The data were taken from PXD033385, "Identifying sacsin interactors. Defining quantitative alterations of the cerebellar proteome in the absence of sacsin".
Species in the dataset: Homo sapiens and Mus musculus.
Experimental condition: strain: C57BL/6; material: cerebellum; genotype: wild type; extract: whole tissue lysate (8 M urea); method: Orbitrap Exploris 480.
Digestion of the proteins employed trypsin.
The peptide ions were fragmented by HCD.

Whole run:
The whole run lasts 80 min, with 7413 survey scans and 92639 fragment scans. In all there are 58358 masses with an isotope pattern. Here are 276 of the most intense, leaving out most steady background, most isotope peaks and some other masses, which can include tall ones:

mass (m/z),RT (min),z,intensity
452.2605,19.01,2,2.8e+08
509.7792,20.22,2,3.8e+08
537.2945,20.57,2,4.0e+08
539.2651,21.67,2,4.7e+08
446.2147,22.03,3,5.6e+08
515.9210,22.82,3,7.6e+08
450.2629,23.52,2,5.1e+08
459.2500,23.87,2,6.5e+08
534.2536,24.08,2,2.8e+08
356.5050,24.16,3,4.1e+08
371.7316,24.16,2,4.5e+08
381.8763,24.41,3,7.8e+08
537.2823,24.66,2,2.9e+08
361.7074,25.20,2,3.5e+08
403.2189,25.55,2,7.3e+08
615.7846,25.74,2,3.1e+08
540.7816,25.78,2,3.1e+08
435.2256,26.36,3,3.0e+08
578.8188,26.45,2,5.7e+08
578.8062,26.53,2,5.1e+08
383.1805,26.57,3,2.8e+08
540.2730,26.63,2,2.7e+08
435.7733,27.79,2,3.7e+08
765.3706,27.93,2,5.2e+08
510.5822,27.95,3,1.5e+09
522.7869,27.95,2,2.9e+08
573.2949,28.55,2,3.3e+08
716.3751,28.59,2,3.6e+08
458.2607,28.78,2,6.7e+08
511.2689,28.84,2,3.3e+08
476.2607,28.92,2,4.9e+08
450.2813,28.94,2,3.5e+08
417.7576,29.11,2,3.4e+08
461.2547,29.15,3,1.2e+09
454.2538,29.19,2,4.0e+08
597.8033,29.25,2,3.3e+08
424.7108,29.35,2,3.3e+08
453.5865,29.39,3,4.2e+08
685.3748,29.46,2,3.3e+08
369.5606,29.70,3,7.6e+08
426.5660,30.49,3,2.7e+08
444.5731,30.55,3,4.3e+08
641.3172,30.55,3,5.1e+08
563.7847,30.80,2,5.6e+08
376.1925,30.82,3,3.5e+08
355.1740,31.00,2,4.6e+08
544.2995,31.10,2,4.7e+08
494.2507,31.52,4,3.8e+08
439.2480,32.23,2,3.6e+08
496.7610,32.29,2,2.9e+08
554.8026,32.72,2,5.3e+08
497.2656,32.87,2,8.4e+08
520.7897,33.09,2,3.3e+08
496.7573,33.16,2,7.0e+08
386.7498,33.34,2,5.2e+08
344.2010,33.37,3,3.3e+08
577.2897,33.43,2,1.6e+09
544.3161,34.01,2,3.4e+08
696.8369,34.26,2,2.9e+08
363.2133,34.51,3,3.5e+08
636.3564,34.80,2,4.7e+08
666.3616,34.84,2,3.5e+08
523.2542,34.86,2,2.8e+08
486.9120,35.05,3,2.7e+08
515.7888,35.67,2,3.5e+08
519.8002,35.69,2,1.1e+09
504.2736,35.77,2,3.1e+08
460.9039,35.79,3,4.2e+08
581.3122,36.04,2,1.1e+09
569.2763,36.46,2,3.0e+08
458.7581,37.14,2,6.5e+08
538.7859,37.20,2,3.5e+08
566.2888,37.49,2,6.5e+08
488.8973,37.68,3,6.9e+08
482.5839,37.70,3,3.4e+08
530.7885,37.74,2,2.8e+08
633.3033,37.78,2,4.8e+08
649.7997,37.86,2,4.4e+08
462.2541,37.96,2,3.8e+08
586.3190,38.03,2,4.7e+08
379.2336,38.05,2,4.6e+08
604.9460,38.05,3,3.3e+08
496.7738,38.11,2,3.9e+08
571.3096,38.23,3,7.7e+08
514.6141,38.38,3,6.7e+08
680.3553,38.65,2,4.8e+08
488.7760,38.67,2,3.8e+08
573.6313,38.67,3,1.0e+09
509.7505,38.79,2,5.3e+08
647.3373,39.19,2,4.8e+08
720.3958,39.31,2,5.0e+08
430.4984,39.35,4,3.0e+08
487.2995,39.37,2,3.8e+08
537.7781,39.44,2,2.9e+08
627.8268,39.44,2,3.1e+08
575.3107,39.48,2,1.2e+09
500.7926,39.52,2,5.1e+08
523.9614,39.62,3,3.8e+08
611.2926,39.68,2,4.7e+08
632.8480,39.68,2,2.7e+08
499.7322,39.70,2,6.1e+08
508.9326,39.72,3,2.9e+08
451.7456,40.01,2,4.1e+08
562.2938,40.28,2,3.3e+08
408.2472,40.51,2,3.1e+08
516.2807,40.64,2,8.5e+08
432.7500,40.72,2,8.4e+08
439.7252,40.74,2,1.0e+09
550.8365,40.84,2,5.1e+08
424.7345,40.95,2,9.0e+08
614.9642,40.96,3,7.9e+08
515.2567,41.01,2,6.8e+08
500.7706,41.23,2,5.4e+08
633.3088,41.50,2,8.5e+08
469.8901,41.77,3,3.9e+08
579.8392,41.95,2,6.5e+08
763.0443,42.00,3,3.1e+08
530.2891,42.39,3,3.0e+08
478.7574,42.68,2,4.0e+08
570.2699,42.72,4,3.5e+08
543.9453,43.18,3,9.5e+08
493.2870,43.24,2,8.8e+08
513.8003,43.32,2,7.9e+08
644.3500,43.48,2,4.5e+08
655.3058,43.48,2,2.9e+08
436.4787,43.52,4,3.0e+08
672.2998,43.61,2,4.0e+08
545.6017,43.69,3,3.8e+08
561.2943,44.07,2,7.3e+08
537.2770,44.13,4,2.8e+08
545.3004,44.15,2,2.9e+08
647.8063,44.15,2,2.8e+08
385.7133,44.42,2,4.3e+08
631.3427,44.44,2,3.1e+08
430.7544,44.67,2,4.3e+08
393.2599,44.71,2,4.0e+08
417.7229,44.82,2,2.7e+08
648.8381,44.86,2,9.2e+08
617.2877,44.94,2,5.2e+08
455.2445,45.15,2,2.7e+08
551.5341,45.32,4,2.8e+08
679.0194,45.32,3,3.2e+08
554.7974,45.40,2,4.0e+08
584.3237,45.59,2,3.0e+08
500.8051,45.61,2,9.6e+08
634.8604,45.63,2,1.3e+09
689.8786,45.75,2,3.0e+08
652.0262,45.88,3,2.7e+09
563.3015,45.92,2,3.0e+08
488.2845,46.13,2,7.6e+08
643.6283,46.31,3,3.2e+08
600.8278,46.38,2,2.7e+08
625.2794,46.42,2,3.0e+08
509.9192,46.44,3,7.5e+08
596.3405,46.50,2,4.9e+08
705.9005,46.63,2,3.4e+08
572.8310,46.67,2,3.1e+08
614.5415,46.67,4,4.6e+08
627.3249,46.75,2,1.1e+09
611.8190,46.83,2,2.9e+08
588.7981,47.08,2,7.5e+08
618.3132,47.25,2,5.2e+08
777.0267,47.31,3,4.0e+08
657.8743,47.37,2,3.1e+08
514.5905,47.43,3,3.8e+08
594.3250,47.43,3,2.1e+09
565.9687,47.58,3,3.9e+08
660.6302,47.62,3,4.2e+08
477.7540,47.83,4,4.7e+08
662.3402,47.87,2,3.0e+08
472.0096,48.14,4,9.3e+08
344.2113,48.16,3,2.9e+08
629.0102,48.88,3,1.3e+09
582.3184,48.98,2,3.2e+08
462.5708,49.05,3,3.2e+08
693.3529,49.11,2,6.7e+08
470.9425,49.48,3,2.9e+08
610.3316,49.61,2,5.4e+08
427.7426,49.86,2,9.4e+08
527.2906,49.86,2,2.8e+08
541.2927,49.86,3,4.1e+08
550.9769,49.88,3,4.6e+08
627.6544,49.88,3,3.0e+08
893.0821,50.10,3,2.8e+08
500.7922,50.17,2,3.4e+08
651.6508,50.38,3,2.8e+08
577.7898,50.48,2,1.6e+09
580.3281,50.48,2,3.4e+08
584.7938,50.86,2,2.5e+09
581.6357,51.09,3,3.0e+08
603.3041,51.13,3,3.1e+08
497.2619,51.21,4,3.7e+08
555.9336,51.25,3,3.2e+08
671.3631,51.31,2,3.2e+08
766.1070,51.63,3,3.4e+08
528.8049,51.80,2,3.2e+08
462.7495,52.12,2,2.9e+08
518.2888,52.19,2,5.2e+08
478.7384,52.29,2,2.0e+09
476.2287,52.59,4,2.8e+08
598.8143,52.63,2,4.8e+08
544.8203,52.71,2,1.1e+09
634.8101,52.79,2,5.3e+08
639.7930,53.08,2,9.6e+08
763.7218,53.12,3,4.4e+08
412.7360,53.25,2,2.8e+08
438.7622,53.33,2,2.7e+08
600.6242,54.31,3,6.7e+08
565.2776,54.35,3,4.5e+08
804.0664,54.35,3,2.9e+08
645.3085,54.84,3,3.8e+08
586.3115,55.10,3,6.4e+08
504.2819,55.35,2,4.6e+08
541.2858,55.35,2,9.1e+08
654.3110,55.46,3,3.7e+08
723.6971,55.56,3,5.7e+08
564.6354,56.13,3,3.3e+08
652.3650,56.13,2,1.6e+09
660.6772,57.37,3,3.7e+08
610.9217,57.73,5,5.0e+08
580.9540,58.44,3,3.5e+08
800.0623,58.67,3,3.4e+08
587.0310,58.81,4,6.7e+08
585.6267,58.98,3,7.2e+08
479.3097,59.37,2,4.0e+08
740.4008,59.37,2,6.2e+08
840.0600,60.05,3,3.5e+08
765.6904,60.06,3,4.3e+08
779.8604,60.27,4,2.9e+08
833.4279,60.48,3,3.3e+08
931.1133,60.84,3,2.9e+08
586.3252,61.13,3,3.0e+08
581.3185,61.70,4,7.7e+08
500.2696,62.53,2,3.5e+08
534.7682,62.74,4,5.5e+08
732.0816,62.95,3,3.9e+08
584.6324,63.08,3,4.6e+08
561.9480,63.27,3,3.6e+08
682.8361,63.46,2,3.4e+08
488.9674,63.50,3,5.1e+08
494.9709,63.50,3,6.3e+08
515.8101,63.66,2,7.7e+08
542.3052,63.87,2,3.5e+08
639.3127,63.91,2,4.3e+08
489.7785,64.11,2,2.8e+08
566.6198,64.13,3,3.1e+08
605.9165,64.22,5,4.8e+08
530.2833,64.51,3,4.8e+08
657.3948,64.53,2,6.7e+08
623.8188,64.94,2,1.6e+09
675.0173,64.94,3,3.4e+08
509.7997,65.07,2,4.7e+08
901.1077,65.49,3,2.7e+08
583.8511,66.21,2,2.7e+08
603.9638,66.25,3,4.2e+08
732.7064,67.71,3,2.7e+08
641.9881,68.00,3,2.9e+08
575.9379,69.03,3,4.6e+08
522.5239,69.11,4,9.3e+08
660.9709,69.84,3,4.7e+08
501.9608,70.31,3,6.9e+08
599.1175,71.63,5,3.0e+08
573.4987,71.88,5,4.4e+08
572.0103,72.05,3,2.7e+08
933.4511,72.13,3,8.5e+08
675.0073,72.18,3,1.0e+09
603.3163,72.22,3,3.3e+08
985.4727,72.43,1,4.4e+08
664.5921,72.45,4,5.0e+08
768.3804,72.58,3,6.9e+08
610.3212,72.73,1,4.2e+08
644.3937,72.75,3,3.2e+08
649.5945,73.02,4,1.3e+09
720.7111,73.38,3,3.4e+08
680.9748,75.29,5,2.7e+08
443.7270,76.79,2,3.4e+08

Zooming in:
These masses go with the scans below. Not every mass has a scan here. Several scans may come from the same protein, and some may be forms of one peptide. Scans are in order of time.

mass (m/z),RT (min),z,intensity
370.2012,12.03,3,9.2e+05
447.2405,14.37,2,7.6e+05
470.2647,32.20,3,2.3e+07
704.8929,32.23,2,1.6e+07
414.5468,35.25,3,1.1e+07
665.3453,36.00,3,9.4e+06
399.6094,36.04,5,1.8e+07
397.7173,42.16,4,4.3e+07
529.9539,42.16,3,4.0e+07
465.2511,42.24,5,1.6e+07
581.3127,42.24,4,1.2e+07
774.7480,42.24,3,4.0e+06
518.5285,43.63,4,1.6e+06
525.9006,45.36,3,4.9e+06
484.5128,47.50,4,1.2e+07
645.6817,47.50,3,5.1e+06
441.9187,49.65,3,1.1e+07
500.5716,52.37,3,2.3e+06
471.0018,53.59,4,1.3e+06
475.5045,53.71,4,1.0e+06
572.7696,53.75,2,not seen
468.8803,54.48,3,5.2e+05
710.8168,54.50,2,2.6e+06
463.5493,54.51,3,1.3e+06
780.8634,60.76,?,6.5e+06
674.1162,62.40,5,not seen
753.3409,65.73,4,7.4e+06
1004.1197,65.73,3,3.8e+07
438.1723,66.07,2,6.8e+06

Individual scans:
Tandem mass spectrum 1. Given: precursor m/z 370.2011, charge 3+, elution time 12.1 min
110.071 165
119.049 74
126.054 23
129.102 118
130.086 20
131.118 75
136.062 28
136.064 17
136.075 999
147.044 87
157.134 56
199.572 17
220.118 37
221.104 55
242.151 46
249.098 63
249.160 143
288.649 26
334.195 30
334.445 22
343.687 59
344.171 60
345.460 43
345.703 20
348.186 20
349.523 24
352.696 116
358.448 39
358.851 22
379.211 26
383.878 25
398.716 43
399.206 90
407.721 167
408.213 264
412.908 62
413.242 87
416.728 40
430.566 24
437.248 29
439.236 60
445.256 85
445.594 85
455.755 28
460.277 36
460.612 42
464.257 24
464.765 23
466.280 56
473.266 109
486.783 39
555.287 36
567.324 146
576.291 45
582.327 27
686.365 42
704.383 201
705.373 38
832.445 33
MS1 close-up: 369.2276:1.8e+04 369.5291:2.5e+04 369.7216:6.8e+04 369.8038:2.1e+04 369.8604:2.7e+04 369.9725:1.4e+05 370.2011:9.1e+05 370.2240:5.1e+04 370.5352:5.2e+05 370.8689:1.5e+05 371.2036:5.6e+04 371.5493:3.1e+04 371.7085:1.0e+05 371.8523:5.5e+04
Proposed peptides:
1. YIQHTYRK - 0.99
Protein: Rho GDP-dissociation inhibitor 1 (Arhgdia, Q99PT1)
Ions assigned:
ion	m/z
imm. H	110.071
y1-H2O	129.102
y1-NH3	130.086
imm. Y	136.075
int IQ	242.151
a2	249.160
y5-H2O++	343.687
y5++	352.696
int IQH	379.211
y6-H2O++	407.721
y6-NH3++	408.213
y6++	416.728
y7-H2O++	464.257
y3	466.280
y7++	473.266
y4	567.324
y5-H2O	686.365
y5	704.383
y6	832.445

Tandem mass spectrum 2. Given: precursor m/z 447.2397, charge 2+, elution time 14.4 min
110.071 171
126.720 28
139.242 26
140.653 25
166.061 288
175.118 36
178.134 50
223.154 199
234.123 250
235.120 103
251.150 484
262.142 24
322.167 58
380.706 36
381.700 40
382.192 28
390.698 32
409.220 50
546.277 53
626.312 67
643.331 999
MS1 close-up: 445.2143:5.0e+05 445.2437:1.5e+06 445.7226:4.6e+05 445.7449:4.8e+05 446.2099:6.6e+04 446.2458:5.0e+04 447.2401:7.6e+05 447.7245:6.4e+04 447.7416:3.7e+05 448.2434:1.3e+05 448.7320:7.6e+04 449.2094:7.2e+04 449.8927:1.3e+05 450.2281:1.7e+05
Proposed peptides:
1. LHPHFSR - 0.90
Protein: Hexokinase-1 (Hk1, P17710) (or a close relative)
Ions assigned:
ion	m/z
imm. H	110.071
y1	175.118
a2	223.154
int HP	235.120
b2	251.150
y5++	322.167
y6++	390.698
y3	409.220
y4	546.277
y5	643.331

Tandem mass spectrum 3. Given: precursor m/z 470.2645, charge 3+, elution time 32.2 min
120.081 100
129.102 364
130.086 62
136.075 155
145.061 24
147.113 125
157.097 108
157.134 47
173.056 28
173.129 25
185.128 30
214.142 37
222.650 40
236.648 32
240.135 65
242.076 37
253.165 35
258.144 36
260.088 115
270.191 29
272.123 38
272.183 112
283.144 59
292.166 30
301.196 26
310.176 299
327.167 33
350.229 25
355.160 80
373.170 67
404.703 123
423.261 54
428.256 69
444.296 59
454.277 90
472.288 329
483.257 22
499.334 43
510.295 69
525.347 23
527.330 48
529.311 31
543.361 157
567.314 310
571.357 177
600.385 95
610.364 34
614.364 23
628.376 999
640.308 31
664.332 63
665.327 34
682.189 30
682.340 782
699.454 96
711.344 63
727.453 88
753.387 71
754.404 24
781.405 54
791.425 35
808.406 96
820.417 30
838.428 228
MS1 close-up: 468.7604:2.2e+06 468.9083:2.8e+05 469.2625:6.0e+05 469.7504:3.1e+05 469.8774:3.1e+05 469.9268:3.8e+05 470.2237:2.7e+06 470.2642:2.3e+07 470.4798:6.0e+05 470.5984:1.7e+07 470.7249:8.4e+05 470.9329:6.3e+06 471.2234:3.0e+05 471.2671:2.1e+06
Proposed peptides:
1. LRTTVGVDGSLYK - 0.99
Protein: Hexokinase-1 (Hk1, P17710)
Ions assigned:
ion	m/z
y1-H2O	129.102
y1-NH3	130.086
imm. Y	136.075
int GS	145.061
y1	147.113
int VG	157.097
int DG	173.056
b4++	236.648
int TVG-H2O	240.135
int DGS-H2O	242.076
b2-NH3	253.165
int TVG	258.144
int DGS	260.088
b2	270.191
int GVD	272.123
y2-H2O	292.166
y2	310.176
int DGSL	373.170
y3	423.261
a4	444.296
b4-H2O	454.277
b4	472.288
y4	510.295
a5	543.361
y5	567.314
b5	571.357
a6	600.385
b6-H2O	610.364
b6	628.376
y6-H2O	664.332
y6	682.340
a7	699.454
b7	727.453
y7	781.405
y8-H2O	820.417
y8	838.428

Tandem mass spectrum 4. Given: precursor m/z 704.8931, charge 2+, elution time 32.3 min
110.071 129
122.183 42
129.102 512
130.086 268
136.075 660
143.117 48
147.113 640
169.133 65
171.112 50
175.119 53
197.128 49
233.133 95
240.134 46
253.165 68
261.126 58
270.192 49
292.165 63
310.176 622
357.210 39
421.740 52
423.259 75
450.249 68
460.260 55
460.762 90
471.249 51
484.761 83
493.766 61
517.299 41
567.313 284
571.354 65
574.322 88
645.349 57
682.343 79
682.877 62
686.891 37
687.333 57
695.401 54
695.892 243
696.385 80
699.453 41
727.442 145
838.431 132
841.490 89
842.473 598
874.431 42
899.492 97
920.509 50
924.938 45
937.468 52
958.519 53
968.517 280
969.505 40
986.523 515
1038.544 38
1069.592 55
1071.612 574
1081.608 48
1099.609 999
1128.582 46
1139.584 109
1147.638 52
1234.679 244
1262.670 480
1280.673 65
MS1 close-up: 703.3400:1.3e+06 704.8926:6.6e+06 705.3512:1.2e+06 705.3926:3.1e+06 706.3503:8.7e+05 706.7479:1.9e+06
Same neutral mass as scan 3, at another charge and at about the same time. The peaks in common include scan 3's b5, b7, y1, y2, y3, y5, y6 and y8.
Proposed peptides:
1. LRTTVGVDGSLYK - 0.99
Protein: Hexokinase-1 (Hk1, P17710)
Ions assigned:
ion	m/z
y1-H2O	129.102
y1-NH3	130.086
imm. Y	136.075
y1	147.113
b2-NH3	253.165
b2	270.192
y2-H2O	292.165
y2	310.176
int TVGV	357.210
b8++	421.740
y3	423.259
b9++	450.249
b10-H2O++	484.761
b10++	493.766
y5	567.313
b5	571.354
y6	682.343
precursor-H2O++	695.892
precursor-NH3++	696.385
a7	699.453
b7	727.442
y8	838.431
b8	842.473
b9	899.492
b10-H2O	968.517
b10-NH3	969.505
b10	986.523
y10	1038.544
a11	1071.612
b11	1099.609
y11	1139.584
a12	1234.679
b12	1262.670

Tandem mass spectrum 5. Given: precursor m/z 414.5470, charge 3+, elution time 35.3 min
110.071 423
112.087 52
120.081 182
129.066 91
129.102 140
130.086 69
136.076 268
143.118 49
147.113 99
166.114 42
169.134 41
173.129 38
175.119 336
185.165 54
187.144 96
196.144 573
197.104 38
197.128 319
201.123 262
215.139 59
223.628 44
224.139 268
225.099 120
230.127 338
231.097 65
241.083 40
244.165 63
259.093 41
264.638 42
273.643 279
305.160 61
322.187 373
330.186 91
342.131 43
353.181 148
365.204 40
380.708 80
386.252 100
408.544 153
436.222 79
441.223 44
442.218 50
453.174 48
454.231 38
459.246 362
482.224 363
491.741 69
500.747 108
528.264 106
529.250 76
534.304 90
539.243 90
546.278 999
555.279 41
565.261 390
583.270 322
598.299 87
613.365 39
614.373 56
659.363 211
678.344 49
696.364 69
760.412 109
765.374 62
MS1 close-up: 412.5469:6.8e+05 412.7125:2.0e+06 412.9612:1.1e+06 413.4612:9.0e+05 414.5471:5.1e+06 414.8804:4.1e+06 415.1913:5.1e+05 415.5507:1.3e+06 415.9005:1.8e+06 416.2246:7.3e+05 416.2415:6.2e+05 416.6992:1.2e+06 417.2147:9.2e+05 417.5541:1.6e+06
Proposed peptides:
1. QIEE(-18.01)TLSHFR - 0.70
2. QIE(-18.01)ETLSHFR - 0.15
Protein: Hexokinase-1 (Hk1, P17710)
Ions assigned (best match):
ion	m/z
imm. H	110.071
imm. R-NH3	112.087
imm. F	120.081
int LS-CO	173.129
y1	175.119
int TL-CO	187.144
int SH-CO	197.104
int TL-H2O	197.128
int LS	201.123
int TL	215.139
b2-H2O	224.139
int SH	225.099
y3++	230.127
int EE(-18.01)	241.083
y4-H2O++	264.638
y4++	273.643
y2-NH3	305.160
y2	322.187
y5++	330.186
int EE(-18.01)T	342.131
b3-H2O	353.181
y6++	380.708
precursor-H2O+++	408.544
y7++	436.222
y3-NH3	442.218
a4	454.231
y3	459.246
b4	482.224
y8-H2O++	491.741
y8++	500.747
y4-H2O	528.264
y4-NH3	529.250
y4	546.278
a5	555.279
b5-H2O	565.261
b5	583.270
y5	659.363
b6-H2O	678.344
y6	760.412
b7-H2O	765.374

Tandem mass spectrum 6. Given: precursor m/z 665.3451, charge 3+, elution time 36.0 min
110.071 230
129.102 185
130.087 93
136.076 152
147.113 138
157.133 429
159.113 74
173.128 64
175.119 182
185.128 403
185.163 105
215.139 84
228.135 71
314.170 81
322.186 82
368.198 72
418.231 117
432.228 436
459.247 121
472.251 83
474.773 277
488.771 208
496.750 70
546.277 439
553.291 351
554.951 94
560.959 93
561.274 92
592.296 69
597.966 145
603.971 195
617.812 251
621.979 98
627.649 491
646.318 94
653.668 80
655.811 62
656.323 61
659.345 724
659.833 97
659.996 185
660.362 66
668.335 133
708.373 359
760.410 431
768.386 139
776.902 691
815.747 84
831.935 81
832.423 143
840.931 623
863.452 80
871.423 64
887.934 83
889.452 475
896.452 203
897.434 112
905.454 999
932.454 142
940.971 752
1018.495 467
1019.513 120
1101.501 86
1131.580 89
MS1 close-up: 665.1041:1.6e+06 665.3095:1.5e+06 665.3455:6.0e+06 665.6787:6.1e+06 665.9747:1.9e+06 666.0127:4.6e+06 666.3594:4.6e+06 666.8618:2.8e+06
Proposed peptides:
1. LAEQHRQIEETLSHFR - 0.99
Protein: Hexokinase-1 (Hk1, P17710)
Ions assigned:
ion	m/z
imm. H	110.071
a2	157.133
y1	175.119
b2	185.128
int TL	215.139
b3	314.170
y2	322.186
b6++	368.198
b7++	432.228
y3	459.247
b8++	488.771
y4	546.277
b9++	553.291
y13+++	560.959
b5-H2O	561.274
y14+++	603.971
b10++	617.812
y15+++	627.649
precursor-H2O+++	659.345
b11++	668.335
y11++	708.373
y6	760.410
y12++	776.902
y13-NH3++	832.423
y13++	840.931
b7	863.452
y7	889.452
y14-H2O++	896.452
y14++	905.454
y15-NH3++	932.454
y15++	940.971
y8	1018.495
y9	1131.580

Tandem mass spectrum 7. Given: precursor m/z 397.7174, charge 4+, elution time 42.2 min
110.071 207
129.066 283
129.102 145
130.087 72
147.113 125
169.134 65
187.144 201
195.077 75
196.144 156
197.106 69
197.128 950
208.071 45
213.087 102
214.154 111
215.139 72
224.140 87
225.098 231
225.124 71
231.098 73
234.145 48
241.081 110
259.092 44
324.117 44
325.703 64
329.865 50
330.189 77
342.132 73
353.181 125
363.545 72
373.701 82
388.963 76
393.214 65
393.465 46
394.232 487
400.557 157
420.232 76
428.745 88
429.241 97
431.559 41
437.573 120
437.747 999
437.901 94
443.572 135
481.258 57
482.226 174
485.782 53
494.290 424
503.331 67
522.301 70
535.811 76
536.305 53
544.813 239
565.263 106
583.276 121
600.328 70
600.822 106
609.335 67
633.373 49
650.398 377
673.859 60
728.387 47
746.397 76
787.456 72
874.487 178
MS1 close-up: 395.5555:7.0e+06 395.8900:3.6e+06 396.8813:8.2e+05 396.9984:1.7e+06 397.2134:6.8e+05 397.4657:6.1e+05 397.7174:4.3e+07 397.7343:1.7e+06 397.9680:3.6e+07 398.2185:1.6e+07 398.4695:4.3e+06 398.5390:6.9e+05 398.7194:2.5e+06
Proposed peptides:
1. QIEETLSHFRLSK - 0.99
Protein: Hexokinase-1 (Hk1, P17710)
Ions assigned:
ion	m/z
imm. H	110.071
y1-H2O	129.102
y1-NH3	130.087
y1	147.113
int TL-CO	187.144
int TL-H2O	197.128
int ET-H2O	213.087
a2	214.154
int TL	215.139
b2-H2O	224.140
int SH	225.098
b2-NH3	225.124
int ET	231.098
y2	234.145
int EE-H2O	241.081
int EE	259.092
y5++	325.703
y8+++	329.865
b3-H2O	353.181
y9+++	363.545
precursor-H2O++++	393.214
precursor-NH3++++	393.465
y6++	394.232
y7-H2O++	428.745
y7++	437.747
b4-H2O	482.226
y8-NH3++	485.782
y8++	494.290
y4	503.331
y9-H2O++	535.811
y9-NH3++	536.305
y9++	544.813
b5-H2O	583.276
y10-H2O++	600.328
y10-NH3++	600.822
y10++	609.335
y5-NH3	633.373
y5	650.398
y11++	673.859
y6	787.456
y7	874.487

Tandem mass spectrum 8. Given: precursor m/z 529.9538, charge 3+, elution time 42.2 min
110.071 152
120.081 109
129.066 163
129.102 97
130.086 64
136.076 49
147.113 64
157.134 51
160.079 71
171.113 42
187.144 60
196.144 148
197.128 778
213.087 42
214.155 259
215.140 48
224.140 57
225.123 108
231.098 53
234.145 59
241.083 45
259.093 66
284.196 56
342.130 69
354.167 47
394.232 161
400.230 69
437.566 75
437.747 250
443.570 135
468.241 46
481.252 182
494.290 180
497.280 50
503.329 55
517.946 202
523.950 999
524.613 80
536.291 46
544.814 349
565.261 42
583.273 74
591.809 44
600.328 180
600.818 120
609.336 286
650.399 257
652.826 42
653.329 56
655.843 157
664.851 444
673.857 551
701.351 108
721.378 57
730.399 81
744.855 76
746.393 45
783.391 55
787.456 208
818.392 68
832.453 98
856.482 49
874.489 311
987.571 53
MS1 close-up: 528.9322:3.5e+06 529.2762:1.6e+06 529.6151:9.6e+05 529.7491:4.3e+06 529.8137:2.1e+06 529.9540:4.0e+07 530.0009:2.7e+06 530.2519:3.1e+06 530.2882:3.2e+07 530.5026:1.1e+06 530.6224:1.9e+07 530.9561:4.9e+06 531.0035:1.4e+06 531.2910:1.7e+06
Same neutral mass as scan 7, in a different charge state and at about the same time. The peaks in common include scan 7's y6, y6++, y7, y7++, y8++, y9++, y10++ and y11++.
Proposed peptides:
1. QIEETLSHFRLSK - 0.99
Protein: Hexokinase-1 (Hk1, P17710)
Ions assigned:
ion	m/z
imm. H	110.071
imm. F	120.081
y1-H2O	129.102
y1-NH3	130.086
y1	147.113
int TL-CO	187.144
int TL-H2O	197.128
int ET-H2O	213.087
a2	214.155
int TL	215.140
b2-H2O	224.140
b2-NH3	225.123
int ET	231.098
y2	234.145
int EE-H2O	241.083
int EE	259.093
b3-NH3	354.167
y6++	394.232
y7++	437.747
y8++	494.290
y4	503.329
precursor-H2O+++	523.950
y9++	544.814
b5-H2O	583.273
y10-H2O++	600.328
y10-NH3++	600.818
y10++	609.336
y5	650.399
y11-H2O++	664.851
y11++	673.857
b12++	721.378
y12++	730.399
b7-H2O	783.391
y6	787.456
y7-H2O	856.482
y7	874.489
y8	987.571

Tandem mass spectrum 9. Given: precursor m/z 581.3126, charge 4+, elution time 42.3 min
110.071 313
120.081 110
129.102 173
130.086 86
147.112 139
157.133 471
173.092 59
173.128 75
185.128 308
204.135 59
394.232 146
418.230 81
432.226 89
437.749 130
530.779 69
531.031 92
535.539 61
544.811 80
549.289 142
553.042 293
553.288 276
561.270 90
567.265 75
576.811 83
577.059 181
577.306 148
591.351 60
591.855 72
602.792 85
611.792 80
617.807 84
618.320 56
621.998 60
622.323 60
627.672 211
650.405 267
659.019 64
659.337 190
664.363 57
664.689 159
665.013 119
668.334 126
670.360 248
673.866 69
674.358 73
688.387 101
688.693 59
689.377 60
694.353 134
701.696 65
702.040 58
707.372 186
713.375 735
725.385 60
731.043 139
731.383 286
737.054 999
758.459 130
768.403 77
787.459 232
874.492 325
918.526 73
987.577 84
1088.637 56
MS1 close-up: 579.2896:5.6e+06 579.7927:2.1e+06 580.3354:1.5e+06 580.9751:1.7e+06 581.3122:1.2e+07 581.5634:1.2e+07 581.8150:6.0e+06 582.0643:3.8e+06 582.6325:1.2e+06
Relative to scan 6, the neutral mass is about 328.21 Da heavier. The peaks in common include that scan's b2, b7++, b9++, b10++ and b11++. Moved by the same mass, divided by the ion's charge: scan 6's y2 to 650.405 (y5 here), y3 to 787.459 (y6 here), y4 to 874.492 (y7 here), y6 to 1088.637 (y9 here), y13+++ to 670.360 (y16+++ here).
Proposed peptides:
1. LAEQHRQIEETLSHFRLSK - 0.99
Protein: Hexokinase-1 (Hk1, P17710)
Ions assigned:
ion	m/z
imm. H	110.071
imm. F	120.081
y1-H2O	129.102
y1-NH3	130.086
y1	147.112
a2	157.133
b2	185.128
y6++	394.232
b7++	432.226
y7++	437.749
y9++	544.811
y18++++	553.042
b9++	553.288
b5-H2O	561.270
precursor-H2O++++	576.811
precursor-NH3++++	577.059
precursor-NH3++++ M+1	577.306
b10++	617.807
y15+++	627.672
y5	650.405
b16+++	659.337
b11++	668.334
y16+++	670.360
y11++	673.866
y17+++	713.375
y18+++	737.054
b13++	768.403
y6	787.459
y7	874.492
y8	987.577
y9	1088.637

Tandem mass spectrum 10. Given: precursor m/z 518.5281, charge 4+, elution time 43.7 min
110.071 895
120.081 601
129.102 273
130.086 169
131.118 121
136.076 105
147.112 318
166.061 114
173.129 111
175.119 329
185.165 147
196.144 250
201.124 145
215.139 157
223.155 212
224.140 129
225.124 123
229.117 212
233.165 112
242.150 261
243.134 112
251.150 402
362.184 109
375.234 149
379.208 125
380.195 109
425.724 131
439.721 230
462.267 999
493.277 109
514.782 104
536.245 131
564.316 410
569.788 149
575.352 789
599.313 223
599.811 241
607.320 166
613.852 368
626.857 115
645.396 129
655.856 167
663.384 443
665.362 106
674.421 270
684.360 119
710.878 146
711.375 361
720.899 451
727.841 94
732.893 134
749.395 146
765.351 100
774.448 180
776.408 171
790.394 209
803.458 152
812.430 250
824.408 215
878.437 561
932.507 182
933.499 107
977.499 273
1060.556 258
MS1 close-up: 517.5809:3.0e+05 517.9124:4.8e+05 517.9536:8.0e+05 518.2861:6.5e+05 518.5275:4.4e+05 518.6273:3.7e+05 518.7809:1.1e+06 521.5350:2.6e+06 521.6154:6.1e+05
Proposed peptides:
1. HLEINPDHPIMETLRQK - 0.90
Protein: Putative heat shock protein HSP 90-beta-3 (HSP90AB3P, Q58FF7, Homo sapiens)
Ions assigned:
ion	m/z
imm. H	110.071
y1-H2O	129.102
y1-NH3	130.086
y1	147.112
a2	223.155
b2	251.150
b3-H2O	362.184
y6-NH3++	379.208
b3	380.195
b4	493.277
b5	607.320
y10++	626.857
y5	645.396
y11++	684.360
y12++	732.893
y6	774.448
Looks chimeric with: IQIHQEEVLSSLR (3+, m/z 517.95): y1 175.119, b2 242.150, y3 375.234, y4 462.267, y5 575.352, y6 674.421, b6 749.395, y7 803.458, b7 878.437, y8 932.507

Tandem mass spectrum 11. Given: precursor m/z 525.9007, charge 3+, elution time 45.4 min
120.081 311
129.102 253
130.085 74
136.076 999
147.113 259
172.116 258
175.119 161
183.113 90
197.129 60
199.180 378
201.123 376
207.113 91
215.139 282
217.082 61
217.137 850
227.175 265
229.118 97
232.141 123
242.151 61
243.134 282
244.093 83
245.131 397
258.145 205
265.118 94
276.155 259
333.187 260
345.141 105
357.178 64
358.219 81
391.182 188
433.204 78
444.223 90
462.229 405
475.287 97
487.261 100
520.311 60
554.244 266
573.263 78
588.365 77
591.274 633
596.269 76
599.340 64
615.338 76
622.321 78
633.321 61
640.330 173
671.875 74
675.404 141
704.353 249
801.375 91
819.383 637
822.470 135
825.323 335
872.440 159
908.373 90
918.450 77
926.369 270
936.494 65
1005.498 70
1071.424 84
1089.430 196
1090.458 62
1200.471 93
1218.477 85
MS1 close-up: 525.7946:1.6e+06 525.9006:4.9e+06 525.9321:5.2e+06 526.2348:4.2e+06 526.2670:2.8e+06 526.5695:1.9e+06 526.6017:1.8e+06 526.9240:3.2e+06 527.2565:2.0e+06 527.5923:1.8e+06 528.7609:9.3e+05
Proposed peptides:
1. MLLEYTDS(-18.01)SYDEK - 0.30
2. MLLEYTDSS(-18.01)YDEK - 0.30
3. MLLEYTD(-18.01)SSYDEK - 0.20
4. MLLEYT(-18.01)DSSYDEK - 0.05
Protein: Glutathione S-transferase Mu 1 (Gstm1, P10649)
Ions assigned (best match):
ion	m/z
y1-H2O	129.102
y1-NH3	130.085
imm. Y	136.076
y1	147.113
a2	217.137
b2	245.131
y2-H2O	258.145
y2	276.155
b3	358.219
y3	391.182
b4	487.261
y4	554.244
y7	825.323
y8	926.369
y9-H2O	1071.424
y9	1089.430
y10-H2O	1200.471
y10	1218.477

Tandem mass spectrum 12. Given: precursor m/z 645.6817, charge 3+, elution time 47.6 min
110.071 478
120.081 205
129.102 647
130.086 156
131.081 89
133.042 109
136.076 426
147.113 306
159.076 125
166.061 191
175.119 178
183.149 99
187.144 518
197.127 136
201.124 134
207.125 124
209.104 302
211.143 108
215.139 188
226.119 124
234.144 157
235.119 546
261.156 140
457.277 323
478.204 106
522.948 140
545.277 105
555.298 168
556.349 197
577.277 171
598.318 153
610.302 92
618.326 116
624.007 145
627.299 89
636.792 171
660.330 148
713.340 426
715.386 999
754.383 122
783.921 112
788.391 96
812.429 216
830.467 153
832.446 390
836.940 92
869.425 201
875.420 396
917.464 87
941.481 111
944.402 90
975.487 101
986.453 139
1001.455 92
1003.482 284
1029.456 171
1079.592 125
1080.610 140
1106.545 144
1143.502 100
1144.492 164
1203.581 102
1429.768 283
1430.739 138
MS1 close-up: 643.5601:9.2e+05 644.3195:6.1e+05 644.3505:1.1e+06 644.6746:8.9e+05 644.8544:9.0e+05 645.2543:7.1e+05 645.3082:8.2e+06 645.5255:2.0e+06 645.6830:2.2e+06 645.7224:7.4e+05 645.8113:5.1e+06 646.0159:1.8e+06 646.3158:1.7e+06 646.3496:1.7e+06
Proposed peptides:
1. SAIPHPLIMGVIREC(+57.02)GGK - 0.90
Protein: COP9 signalosome complex subunit 2 (Cops2, P61202)
Ions assigned:
ion	m/z
imm. H	110.071
y1-H2O	129.102
y1-NH3	130.086
y3++	131.081
imm. C(cam)	133.042
y1	147.113
b2	159.076
y3	261.156
y15+++	555.298
y13++	715.386
y14++	783.921
y15++	832.446
y9	975.487
y10	1106.545
y13	1429.768
Looks chimeric with: RFFFDVGC(+57.02)NK (2+, m/z 645.31): y4 478.204, y5 577.277, b4 598.318, b5 713.340, b7 869.425, b8 1029.456, b9 1143.502

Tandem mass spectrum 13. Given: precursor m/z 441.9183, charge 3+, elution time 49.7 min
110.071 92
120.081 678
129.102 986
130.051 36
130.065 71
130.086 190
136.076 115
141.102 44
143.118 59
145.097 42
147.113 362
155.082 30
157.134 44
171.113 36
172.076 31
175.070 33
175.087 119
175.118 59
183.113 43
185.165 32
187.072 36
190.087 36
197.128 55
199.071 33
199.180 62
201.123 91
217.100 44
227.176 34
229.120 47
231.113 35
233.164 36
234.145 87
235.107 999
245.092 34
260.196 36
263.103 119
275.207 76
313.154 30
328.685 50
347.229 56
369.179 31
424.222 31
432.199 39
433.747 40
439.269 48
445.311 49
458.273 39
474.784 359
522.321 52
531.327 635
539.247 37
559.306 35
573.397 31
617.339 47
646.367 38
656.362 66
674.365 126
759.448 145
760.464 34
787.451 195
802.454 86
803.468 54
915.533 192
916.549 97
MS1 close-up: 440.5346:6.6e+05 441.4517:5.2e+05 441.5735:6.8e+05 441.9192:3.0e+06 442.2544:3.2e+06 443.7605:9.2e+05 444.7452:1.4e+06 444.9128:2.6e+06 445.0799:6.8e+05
Proposed peptides:
1. DFLARFEGLKK - 0.50
2. DFIARFEGLKK - 0.50
Protein: Glutathione S-transferase Mu 1 (Gstm1, P10649) (or a close relative)
Ions assigned (best match):
ion	m/z
imm. F	120.081
y1-H2O	129.102
y1-NH3	130.086
int GL-CO	143.118
y1	147.113
int GL	171.113
int EG	187.072
a2	235.107
b2-H2O	245.092
b2	263.103
y2	275.207
y7++	439.269
y4	445.311
y8++	474.784
y9-H2O++	522.321
y9++	531.327

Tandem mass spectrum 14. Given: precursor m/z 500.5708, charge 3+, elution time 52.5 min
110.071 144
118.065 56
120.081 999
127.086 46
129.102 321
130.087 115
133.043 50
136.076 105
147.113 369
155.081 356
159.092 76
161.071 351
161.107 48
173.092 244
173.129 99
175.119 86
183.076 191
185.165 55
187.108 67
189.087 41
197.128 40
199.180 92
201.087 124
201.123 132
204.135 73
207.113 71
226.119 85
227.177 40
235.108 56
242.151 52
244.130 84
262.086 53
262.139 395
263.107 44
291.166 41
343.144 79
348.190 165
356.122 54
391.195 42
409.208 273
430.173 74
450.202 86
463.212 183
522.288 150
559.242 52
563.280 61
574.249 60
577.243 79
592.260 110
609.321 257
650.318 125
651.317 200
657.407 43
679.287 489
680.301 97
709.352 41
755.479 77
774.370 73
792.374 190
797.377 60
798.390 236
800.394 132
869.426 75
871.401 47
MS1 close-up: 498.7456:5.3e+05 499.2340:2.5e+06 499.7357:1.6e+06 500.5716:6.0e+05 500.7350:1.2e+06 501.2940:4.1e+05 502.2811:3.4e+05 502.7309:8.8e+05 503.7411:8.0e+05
Proposed peptides:
1. C(+57.02)TVSFLLSEDGSGK - 0.99
Protein: Hexokinase-1 (Hk1, P17710)
Ions assigned:
ion	m/z
imm. F	120.081
y1-H2O	129.102
y1-NH3	130.087
a1	133.043
y1	147.113
y2-NH3	187.108
y2	204.135
b2	262.086
y3	291.166
b3-H2O	343.144
y4	348.190
b4-H2O	430.173
y5	463.212
y6-H2O	574.249
b5-H2O	577.243
y6	592.260
y7	679.287
y8-H2O	774.370
y8	792.374

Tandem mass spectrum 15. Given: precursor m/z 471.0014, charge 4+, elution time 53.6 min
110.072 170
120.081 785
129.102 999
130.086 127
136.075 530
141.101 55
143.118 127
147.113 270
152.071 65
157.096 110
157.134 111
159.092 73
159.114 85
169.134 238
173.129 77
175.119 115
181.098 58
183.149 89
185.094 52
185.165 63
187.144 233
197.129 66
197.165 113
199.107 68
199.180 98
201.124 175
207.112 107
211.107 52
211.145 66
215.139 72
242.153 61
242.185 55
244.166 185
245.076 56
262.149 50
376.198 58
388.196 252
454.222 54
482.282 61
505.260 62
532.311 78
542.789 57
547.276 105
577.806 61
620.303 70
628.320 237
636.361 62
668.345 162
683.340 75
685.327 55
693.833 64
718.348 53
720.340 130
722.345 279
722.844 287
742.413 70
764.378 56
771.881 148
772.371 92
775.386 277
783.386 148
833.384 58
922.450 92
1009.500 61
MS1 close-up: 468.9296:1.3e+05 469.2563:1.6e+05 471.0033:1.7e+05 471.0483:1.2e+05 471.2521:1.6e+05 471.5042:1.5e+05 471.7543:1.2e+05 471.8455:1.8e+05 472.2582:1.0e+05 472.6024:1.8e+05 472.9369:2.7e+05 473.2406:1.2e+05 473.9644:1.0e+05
Proposed peptides:
1. KLPVGFT(-18.01)FSFPC(+57.02)RQSK - 0.75
2. KLPVGFTFS(-18.01)FPC(+57.02)RQSK - 0.15
Protein: Hexokinase-1 (Hk1, P17710)
Ions assigned (best match):
ion	m/z
imm. F	120.081
y1-H2O	129.102
y1-NH3	130.086
y1	147.113
b4-NH3++	211.145
b2	242.185
y6++	388.196
y14+++	547.276
y10++	620.303
y11-NH3++	685.327
y11++	693.833
y12++	722.345
y12++ M+1	722.844
y13++	771.881
y6	775.386
y7	922.450
y8	1009.500

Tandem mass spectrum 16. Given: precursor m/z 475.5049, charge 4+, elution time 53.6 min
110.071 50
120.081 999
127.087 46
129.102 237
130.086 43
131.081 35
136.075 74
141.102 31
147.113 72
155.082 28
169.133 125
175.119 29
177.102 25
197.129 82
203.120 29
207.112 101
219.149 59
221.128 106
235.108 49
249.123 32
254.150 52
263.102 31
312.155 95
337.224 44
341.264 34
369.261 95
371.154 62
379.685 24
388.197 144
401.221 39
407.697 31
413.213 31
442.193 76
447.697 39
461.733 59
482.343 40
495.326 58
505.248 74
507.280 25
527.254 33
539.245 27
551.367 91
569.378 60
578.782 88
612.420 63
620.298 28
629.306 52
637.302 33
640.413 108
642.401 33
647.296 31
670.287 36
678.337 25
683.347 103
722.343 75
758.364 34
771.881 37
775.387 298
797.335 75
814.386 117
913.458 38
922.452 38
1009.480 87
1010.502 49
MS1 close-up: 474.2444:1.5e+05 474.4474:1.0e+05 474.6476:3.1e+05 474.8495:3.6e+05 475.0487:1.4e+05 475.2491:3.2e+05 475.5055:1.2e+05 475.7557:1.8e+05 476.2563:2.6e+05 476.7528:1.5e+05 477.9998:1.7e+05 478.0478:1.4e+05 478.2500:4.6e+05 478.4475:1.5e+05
Proposed peptides:
1. KLPVGFTFSFPC(+57.02)RQSK - 0.99
Protein: Hexokinase-1 (Hk1, P17710)
Ions assigned:
ion	m/z
imm. F	120.081
y1-H2O	129.102
y1-NH3	130.086
y1	147.113
int PV-CO	169.133
int PV	197.129
int FS-CO	207.112
int FT-CO	221.128
int FS	235.108
int FT	249.123
int PVG	254.150
y6-NH3++	379.685
y6++	388.197
int PVGF	401.221
y7++	461.733
b5	495.326
y8++	505.248
y9++	578.782
y10-H2O++	620.298
y10++	629.306
b6	642.401
y5	678.337
y12-H2O++	722.343
y6-NH3	758.364
y13-H2O++	771.881
y6	775.387
y7	922.452
y8	1009.480

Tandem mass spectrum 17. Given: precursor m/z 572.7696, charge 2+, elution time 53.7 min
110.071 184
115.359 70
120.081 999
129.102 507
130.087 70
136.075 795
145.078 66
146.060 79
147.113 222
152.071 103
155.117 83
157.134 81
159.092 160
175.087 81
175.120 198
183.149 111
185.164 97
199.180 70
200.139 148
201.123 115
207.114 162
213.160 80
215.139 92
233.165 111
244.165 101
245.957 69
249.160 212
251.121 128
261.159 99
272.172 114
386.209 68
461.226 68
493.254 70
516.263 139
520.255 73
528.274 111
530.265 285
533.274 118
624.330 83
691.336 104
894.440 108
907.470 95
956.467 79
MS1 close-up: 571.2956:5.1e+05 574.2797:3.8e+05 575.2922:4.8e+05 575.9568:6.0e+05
Proposed peptides: unknown

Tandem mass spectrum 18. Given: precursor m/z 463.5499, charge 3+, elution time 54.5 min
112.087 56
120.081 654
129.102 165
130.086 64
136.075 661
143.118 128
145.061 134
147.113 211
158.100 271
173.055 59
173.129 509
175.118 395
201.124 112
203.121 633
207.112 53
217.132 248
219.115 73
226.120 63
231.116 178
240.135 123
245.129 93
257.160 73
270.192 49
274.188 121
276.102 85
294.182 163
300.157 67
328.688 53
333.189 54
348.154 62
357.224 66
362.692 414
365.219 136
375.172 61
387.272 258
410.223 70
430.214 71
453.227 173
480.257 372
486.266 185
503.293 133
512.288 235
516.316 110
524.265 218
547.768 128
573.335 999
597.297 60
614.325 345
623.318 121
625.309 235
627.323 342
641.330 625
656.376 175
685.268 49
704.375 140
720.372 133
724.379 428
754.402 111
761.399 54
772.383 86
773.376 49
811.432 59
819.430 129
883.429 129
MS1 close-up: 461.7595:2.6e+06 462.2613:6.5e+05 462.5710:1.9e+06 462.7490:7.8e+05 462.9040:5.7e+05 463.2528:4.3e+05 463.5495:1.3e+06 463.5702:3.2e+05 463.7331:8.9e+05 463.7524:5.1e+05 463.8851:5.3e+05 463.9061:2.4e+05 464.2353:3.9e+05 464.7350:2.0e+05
Proposed peptides:
1. MVSGMYM(+15.99)GELVR - 0.75
2. MVSGM(+15.99)YMGELVR - 0.20
Protein: Hexokinase-1 (Hk1, P17710)
Ions assigned (best match):
ion	m/z
imm. R-NH3	112.087
imm. Y	136.075
y1	175.118
a2	203.121
b2	231.116
y2-NH3	257.160
y2	274.188
int SGM	276.102
int GEL	300.157
b4	375.172
y3	387.272
y4	516.316
y5	573.335
y6-CH4SO	656.376
y6	720.372
y7	883.429
Looks chimeric with: RISEQFTAMFR (3+, m/z 462.57): b2 270.192, b3 357.224, y3 453.227, b4 486.266, y4 524.265, b5 614.325, y5 625.309, b6 761.399, y6 772.383

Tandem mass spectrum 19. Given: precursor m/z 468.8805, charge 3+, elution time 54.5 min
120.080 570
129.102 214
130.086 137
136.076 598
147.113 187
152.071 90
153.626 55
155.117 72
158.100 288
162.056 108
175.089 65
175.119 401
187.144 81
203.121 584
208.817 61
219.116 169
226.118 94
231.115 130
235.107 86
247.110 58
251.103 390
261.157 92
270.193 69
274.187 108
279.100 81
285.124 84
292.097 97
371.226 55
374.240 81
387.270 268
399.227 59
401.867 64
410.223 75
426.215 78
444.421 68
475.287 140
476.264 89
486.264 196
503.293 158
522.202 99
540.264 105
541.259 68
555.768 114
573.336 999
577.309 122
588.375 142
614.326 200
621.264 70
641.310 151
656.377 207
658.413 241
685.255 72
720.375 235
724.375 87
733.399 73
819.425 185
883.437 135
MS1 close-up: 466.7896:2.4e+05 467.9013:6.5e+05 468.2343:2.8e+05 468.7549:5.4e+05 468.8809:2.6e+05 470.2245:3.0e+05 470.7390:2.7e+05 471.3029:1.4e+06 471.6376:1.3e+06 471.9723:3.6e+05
Proposed peptides:
1. MVSGM(+15.99)YM(+15.99)GELVR - 0.70
2. M(+15.99)VSGMYM(+15.99)GELVR - 0.25
Protein: Hexokinase-1 (Hk1, P17710)
Ions assigned (best match):
ion	m/z
imm. Y	136.076
y1	175.119
a2	203.121
b2	231.115
y2	274.187
int SGM(+15.99)	292.097
y3	387.270
int GELV	399.227
b5	522.202
y5	573.336
y6-CH4SO	656.377
b6	685.255
y6	720.375
y7	883.437

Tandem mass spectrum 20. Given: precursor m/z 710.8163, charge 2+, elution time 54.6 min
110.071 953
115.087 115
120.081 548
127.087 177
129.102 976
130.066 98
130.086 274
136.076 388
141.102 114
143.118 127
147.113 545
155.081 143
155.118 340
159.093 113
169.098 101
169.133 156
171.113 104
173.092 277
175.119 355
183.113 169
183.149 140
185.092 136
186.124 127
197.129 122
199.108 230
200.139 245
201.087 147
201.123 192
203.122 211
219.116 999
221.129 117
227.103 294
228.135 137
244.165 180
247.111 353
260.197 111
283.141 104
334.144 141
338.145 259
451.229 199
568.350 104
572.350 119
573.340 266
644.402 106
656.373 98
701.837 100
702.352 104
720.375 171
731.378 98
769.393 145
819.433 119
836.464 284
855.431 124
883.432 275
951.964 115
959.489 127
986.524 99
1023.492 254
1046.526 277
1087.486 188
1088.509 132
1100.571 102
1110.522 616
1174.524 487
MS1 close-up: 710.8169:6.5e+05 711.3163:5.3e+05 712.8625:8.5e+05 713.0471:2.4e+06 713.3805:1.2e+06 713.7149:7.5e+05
Proposed peptides:
1. M(+15.99)VSGM(+31.99)YMGELVR - 0.20
2. M(+15.99)VSGMYM(+31.99)GELVR - 0.20
Protein: Hexokinase-1 (Hk1, P17710), if the peptide is right
Ions assigned (best match):
ion	m/z
imm. Y	136.076
y1	175.119
b2-CH4SO	183.113
a2	219.116
b2	247.111
b3	334.144
y5	573.340
y9	1087.486
y10	1174.524

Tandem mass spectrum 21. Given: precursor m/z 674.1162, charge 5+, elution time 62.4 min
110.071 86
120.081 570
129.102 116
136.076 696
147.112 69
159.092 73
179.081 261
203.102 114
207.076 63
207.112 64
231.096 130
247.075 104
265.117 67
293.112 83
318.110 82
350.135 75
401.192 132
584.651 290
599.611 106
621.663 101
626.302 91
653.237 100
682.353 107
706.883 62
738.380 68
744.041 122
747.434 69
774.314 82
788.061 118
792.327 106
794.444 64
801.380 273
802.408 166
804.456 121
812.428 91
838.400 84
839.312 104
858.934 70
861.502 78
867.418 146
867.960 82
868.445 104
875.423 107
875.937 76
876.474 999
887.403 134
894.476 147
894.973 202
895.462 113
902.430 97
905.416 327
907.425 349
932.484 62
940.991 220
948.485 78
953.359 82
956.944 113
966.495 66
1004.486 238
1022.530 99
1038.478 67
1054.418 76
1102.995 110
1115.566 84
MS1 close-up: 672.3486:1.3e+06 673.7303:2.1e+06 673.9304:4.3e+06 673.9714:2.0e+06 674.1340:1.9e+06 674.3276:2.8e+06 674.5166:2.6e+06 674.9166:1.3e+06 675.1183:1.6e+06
Proposed peptides:
1. IDKTDYMVGSYGPRAEEYEFLTPMEEAPK - 0.60
Protein: Rho GDP-dissociation inhibitor 1 (Arhgdia, Q99PT1), if the peptide is right
Ions assigned:
ion	m/z
imm. F	120.081
y1-H2O	129.102
imm. Y	136.076
y1	147.112
y7++	401.192
y7	801.380
y8	902.430
b17++	956.944
b18++	1038.478
b19++	1102.995
Looks chimeric with: FFDHSGTLVMDAYEPEISRLHDSLATERK (5+, m/z 673.73): b7 792.327, y7 804.456, b8 905.416, b9 1004.486

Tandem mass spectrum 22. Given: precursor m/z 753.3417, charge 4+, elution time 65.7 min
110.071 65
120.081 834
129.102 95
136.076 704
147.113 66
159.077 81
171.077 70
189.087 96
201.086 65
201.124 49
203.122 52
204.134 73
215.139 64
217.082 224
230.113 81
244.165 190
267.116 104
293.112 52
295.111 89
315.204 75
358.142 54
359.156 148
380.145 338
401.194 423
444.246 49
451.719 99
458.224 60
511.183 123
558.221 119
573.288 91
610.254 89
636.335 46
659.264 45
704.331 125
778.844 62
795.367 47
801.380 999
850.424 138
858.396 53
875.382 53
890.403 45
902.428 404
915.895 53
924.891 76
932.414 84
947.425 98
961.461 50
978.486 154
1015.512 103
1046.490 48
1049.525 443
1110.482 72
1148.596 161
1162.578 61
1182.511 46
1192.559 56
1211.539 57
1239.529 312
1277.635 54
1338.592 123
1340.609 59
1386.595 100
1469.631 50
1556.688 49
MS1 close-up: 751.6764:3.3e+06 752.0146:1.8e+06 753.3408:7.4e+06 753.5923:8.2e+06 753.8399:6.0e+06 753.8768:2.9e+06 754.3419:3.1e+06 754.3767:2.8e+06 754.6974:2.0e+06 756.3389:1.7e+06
Proposed peptides:
1. TDYMVGSYGPRAEEYEFLTPMEEAPK - 0.99
Protein: Rho GDP-dissociation inhibitor 1 (Arhgdia, Q99PT1)
Ions assigned:
ion	m/z
imm. F	120.081
y1-H2O	129.102
imm. Y	136.076
y1	147.113
a2	189.087
int AE	201.086
int LT	215.139
b2	217.082
y2	244.165
int YM-CO	267.116
int EY	293.112
int YM	295.111
y3	315.204
int PME	358.142
b3	380.145
y7++	401.194
y4	444.246
y8++	451.719
b4	511.183
int PMEEA	558.221
y5	573.288
b5	610.254
y6	704.331
b14++	778.844
y7	801.380
y8	902.428
b16++	924.891
y16-H2O++	961.461
y9	1015.512
y10	1162.578
Looks chimeric with: SAAEVAQDVFDAVGK (2+, m/z 753.88): b2 159.077, y2 204.134, b3 230.113, b4 359.156, b5 458.224, y6 636.335, y8 850.424, y9 978.486, y10 1049.525, y11 1148.596, y12 1277.635

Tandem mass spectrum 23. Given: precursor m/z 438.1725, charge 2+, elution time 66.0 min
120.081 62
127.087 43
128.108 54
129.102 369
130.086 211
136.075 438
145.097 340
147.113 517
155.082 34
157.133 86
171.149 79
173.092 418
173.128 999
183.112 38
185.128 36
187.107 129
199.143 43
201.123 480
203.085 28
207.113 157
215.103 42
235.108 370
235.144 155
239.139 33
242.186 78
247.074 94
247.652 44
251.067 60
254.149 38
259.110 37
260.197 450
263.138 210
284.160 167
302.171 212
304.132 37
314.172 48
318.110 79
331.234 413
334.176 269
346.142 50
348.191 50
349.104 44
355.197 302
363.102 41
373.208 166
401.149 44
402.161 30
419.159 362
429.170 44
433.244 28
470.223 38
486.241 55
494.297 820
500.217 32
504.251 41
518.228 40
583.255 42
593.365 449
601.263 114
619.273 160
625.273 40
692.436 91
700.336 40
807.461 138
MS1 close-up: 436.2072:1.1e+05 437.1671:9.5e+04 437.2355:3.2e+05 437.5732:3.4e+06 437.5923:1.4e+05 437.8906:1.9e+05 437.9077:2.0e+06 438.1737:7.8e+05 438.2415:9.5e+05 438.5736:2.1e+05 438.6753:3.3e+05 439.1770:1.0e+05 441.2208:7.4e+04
Proposed peptides: no peptide assigned
Some peaks fit a peptide that may have been co-isolated: TVTAMDVVYALK (3+, m/z 437.57): y1 147.113, b2 201.123, y2 260.197, b3 302.171, y3 331.234, b4 373.208, y4 494.297, b5 504.251, y5 593.365, b6 619.273, y6 692.436, y7 807.461

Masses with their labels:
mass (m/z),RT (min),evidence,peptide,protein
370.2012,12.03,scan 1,YIQHTYRK,Arhgdia
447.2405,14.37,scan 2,LHPHFSR,Hk1 (or a close relative)
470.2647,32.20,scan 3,LRTTVGVDGSLYK,Hk1
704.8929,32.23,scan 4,LRTTVGVDGSLYK,Hk1
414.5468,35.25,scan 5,QIEE(-18.01)TLSHFR (site uncertain),Hk1
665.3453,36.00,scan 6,LAEQHRQIEETLSHFR,Hk1
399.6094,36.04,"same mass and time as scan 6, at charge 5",LAEQHRQIEETLSHFR,Hk1
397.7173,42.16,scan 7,QIEETLSHFRLSK,Hk1
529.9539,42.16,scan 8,QIEETLSHFRLSK,Hk1
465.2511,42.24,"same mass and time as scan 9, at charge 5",LAEQHRQIEETLSHFRLSK,Hk1
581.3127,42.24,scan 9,LAEQHRQIEETLSHFRLSK,Hk1
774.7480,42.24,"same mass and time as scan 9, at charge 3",LAEQHRQIEETLSHFRLSK,Hk1
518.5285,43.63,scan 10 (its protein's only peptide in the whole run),HLEINPDHPIMETLRQK,HSP90AB3P (rests on one peptide)
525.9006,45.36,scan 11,MLLEYTDS(-18.01)SYDEK (site uncertain),Gstm1
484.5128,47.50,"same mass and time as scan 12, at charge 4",SAIPHPLIMGVIREC(+57.02)GGK,Cops2
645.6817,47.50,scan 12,SAIPHPLIMGVIREC(+57.02)GGK,Cops2
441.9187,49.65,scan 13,DFLARFEGLKK (I or L uncertain),Gstm1 (or a close relative)
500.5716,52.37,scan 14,C(+57.02)TVSFLLSEDGSGK,Hk1
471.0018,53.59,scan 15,KLPVGFT(-18.01)FSFPC(+57.02)RQSK (site uncertain),Hk1
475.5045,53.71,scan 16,KLPVGFTFSFPC(+57.02)RQSK,Hk1
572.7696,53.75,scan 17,not assigned,-
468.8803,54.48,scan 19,MVSGM(+15.99)YM(+15.99)GELVR (site uncertain),Hk1
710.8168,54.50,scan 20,M(+15.99)VSGM(+31.99)YMGELVR (only a guess),"Hk1, if the peptide is right"
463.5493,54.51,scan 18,MVSGMYM(+15.99)GELVR (site uncertain),Hk1
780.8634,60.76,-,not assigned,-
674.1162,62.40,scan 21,IDKTDYMVGSYGPRAEEYEFLTPMEEAPK (uncertain),"Arhgdia, if the peptide is right"
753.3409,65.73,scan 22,TDYMVGSYGPRAEEYEFLTPMEEAPK,Arhgdia
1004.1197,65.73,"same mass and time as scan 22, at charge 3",TDYMVGSYGPRAEEYEFLTPMEEAPK,Arhgdia
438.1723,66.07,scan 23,not assigned,-

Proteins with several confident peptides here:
- Scans 1 and 22: 2 peptides of Rho GDP-dissociation inhibitor 1 (Arhgdia, Q99PT1). These scans cover residues 128-135 and 142-167 of its 204 residues. Scan 21 may belong here too.
- Scans 2, 3, 4, 5, 6, 7, 8, 9, 14, 15, 16, 18 and 19: 9 peptides of Hexokinase-1 (Hk1, P17710). These scans cover residues 203-218, 352-363, 462-474, 519-537, 923-929 and 942-955 of its 974 residues. 1 of the peptides could also come from a close relative. Scan 20 may belong here too.
- Scans 11 and 13: 2 peptides of Glutathione S-transferase Mu 1 (Gstm1, P10649). These scans cover residues 19-31 and 183-193 of its 218 residues. 1 of the peptides could also come from a close relative.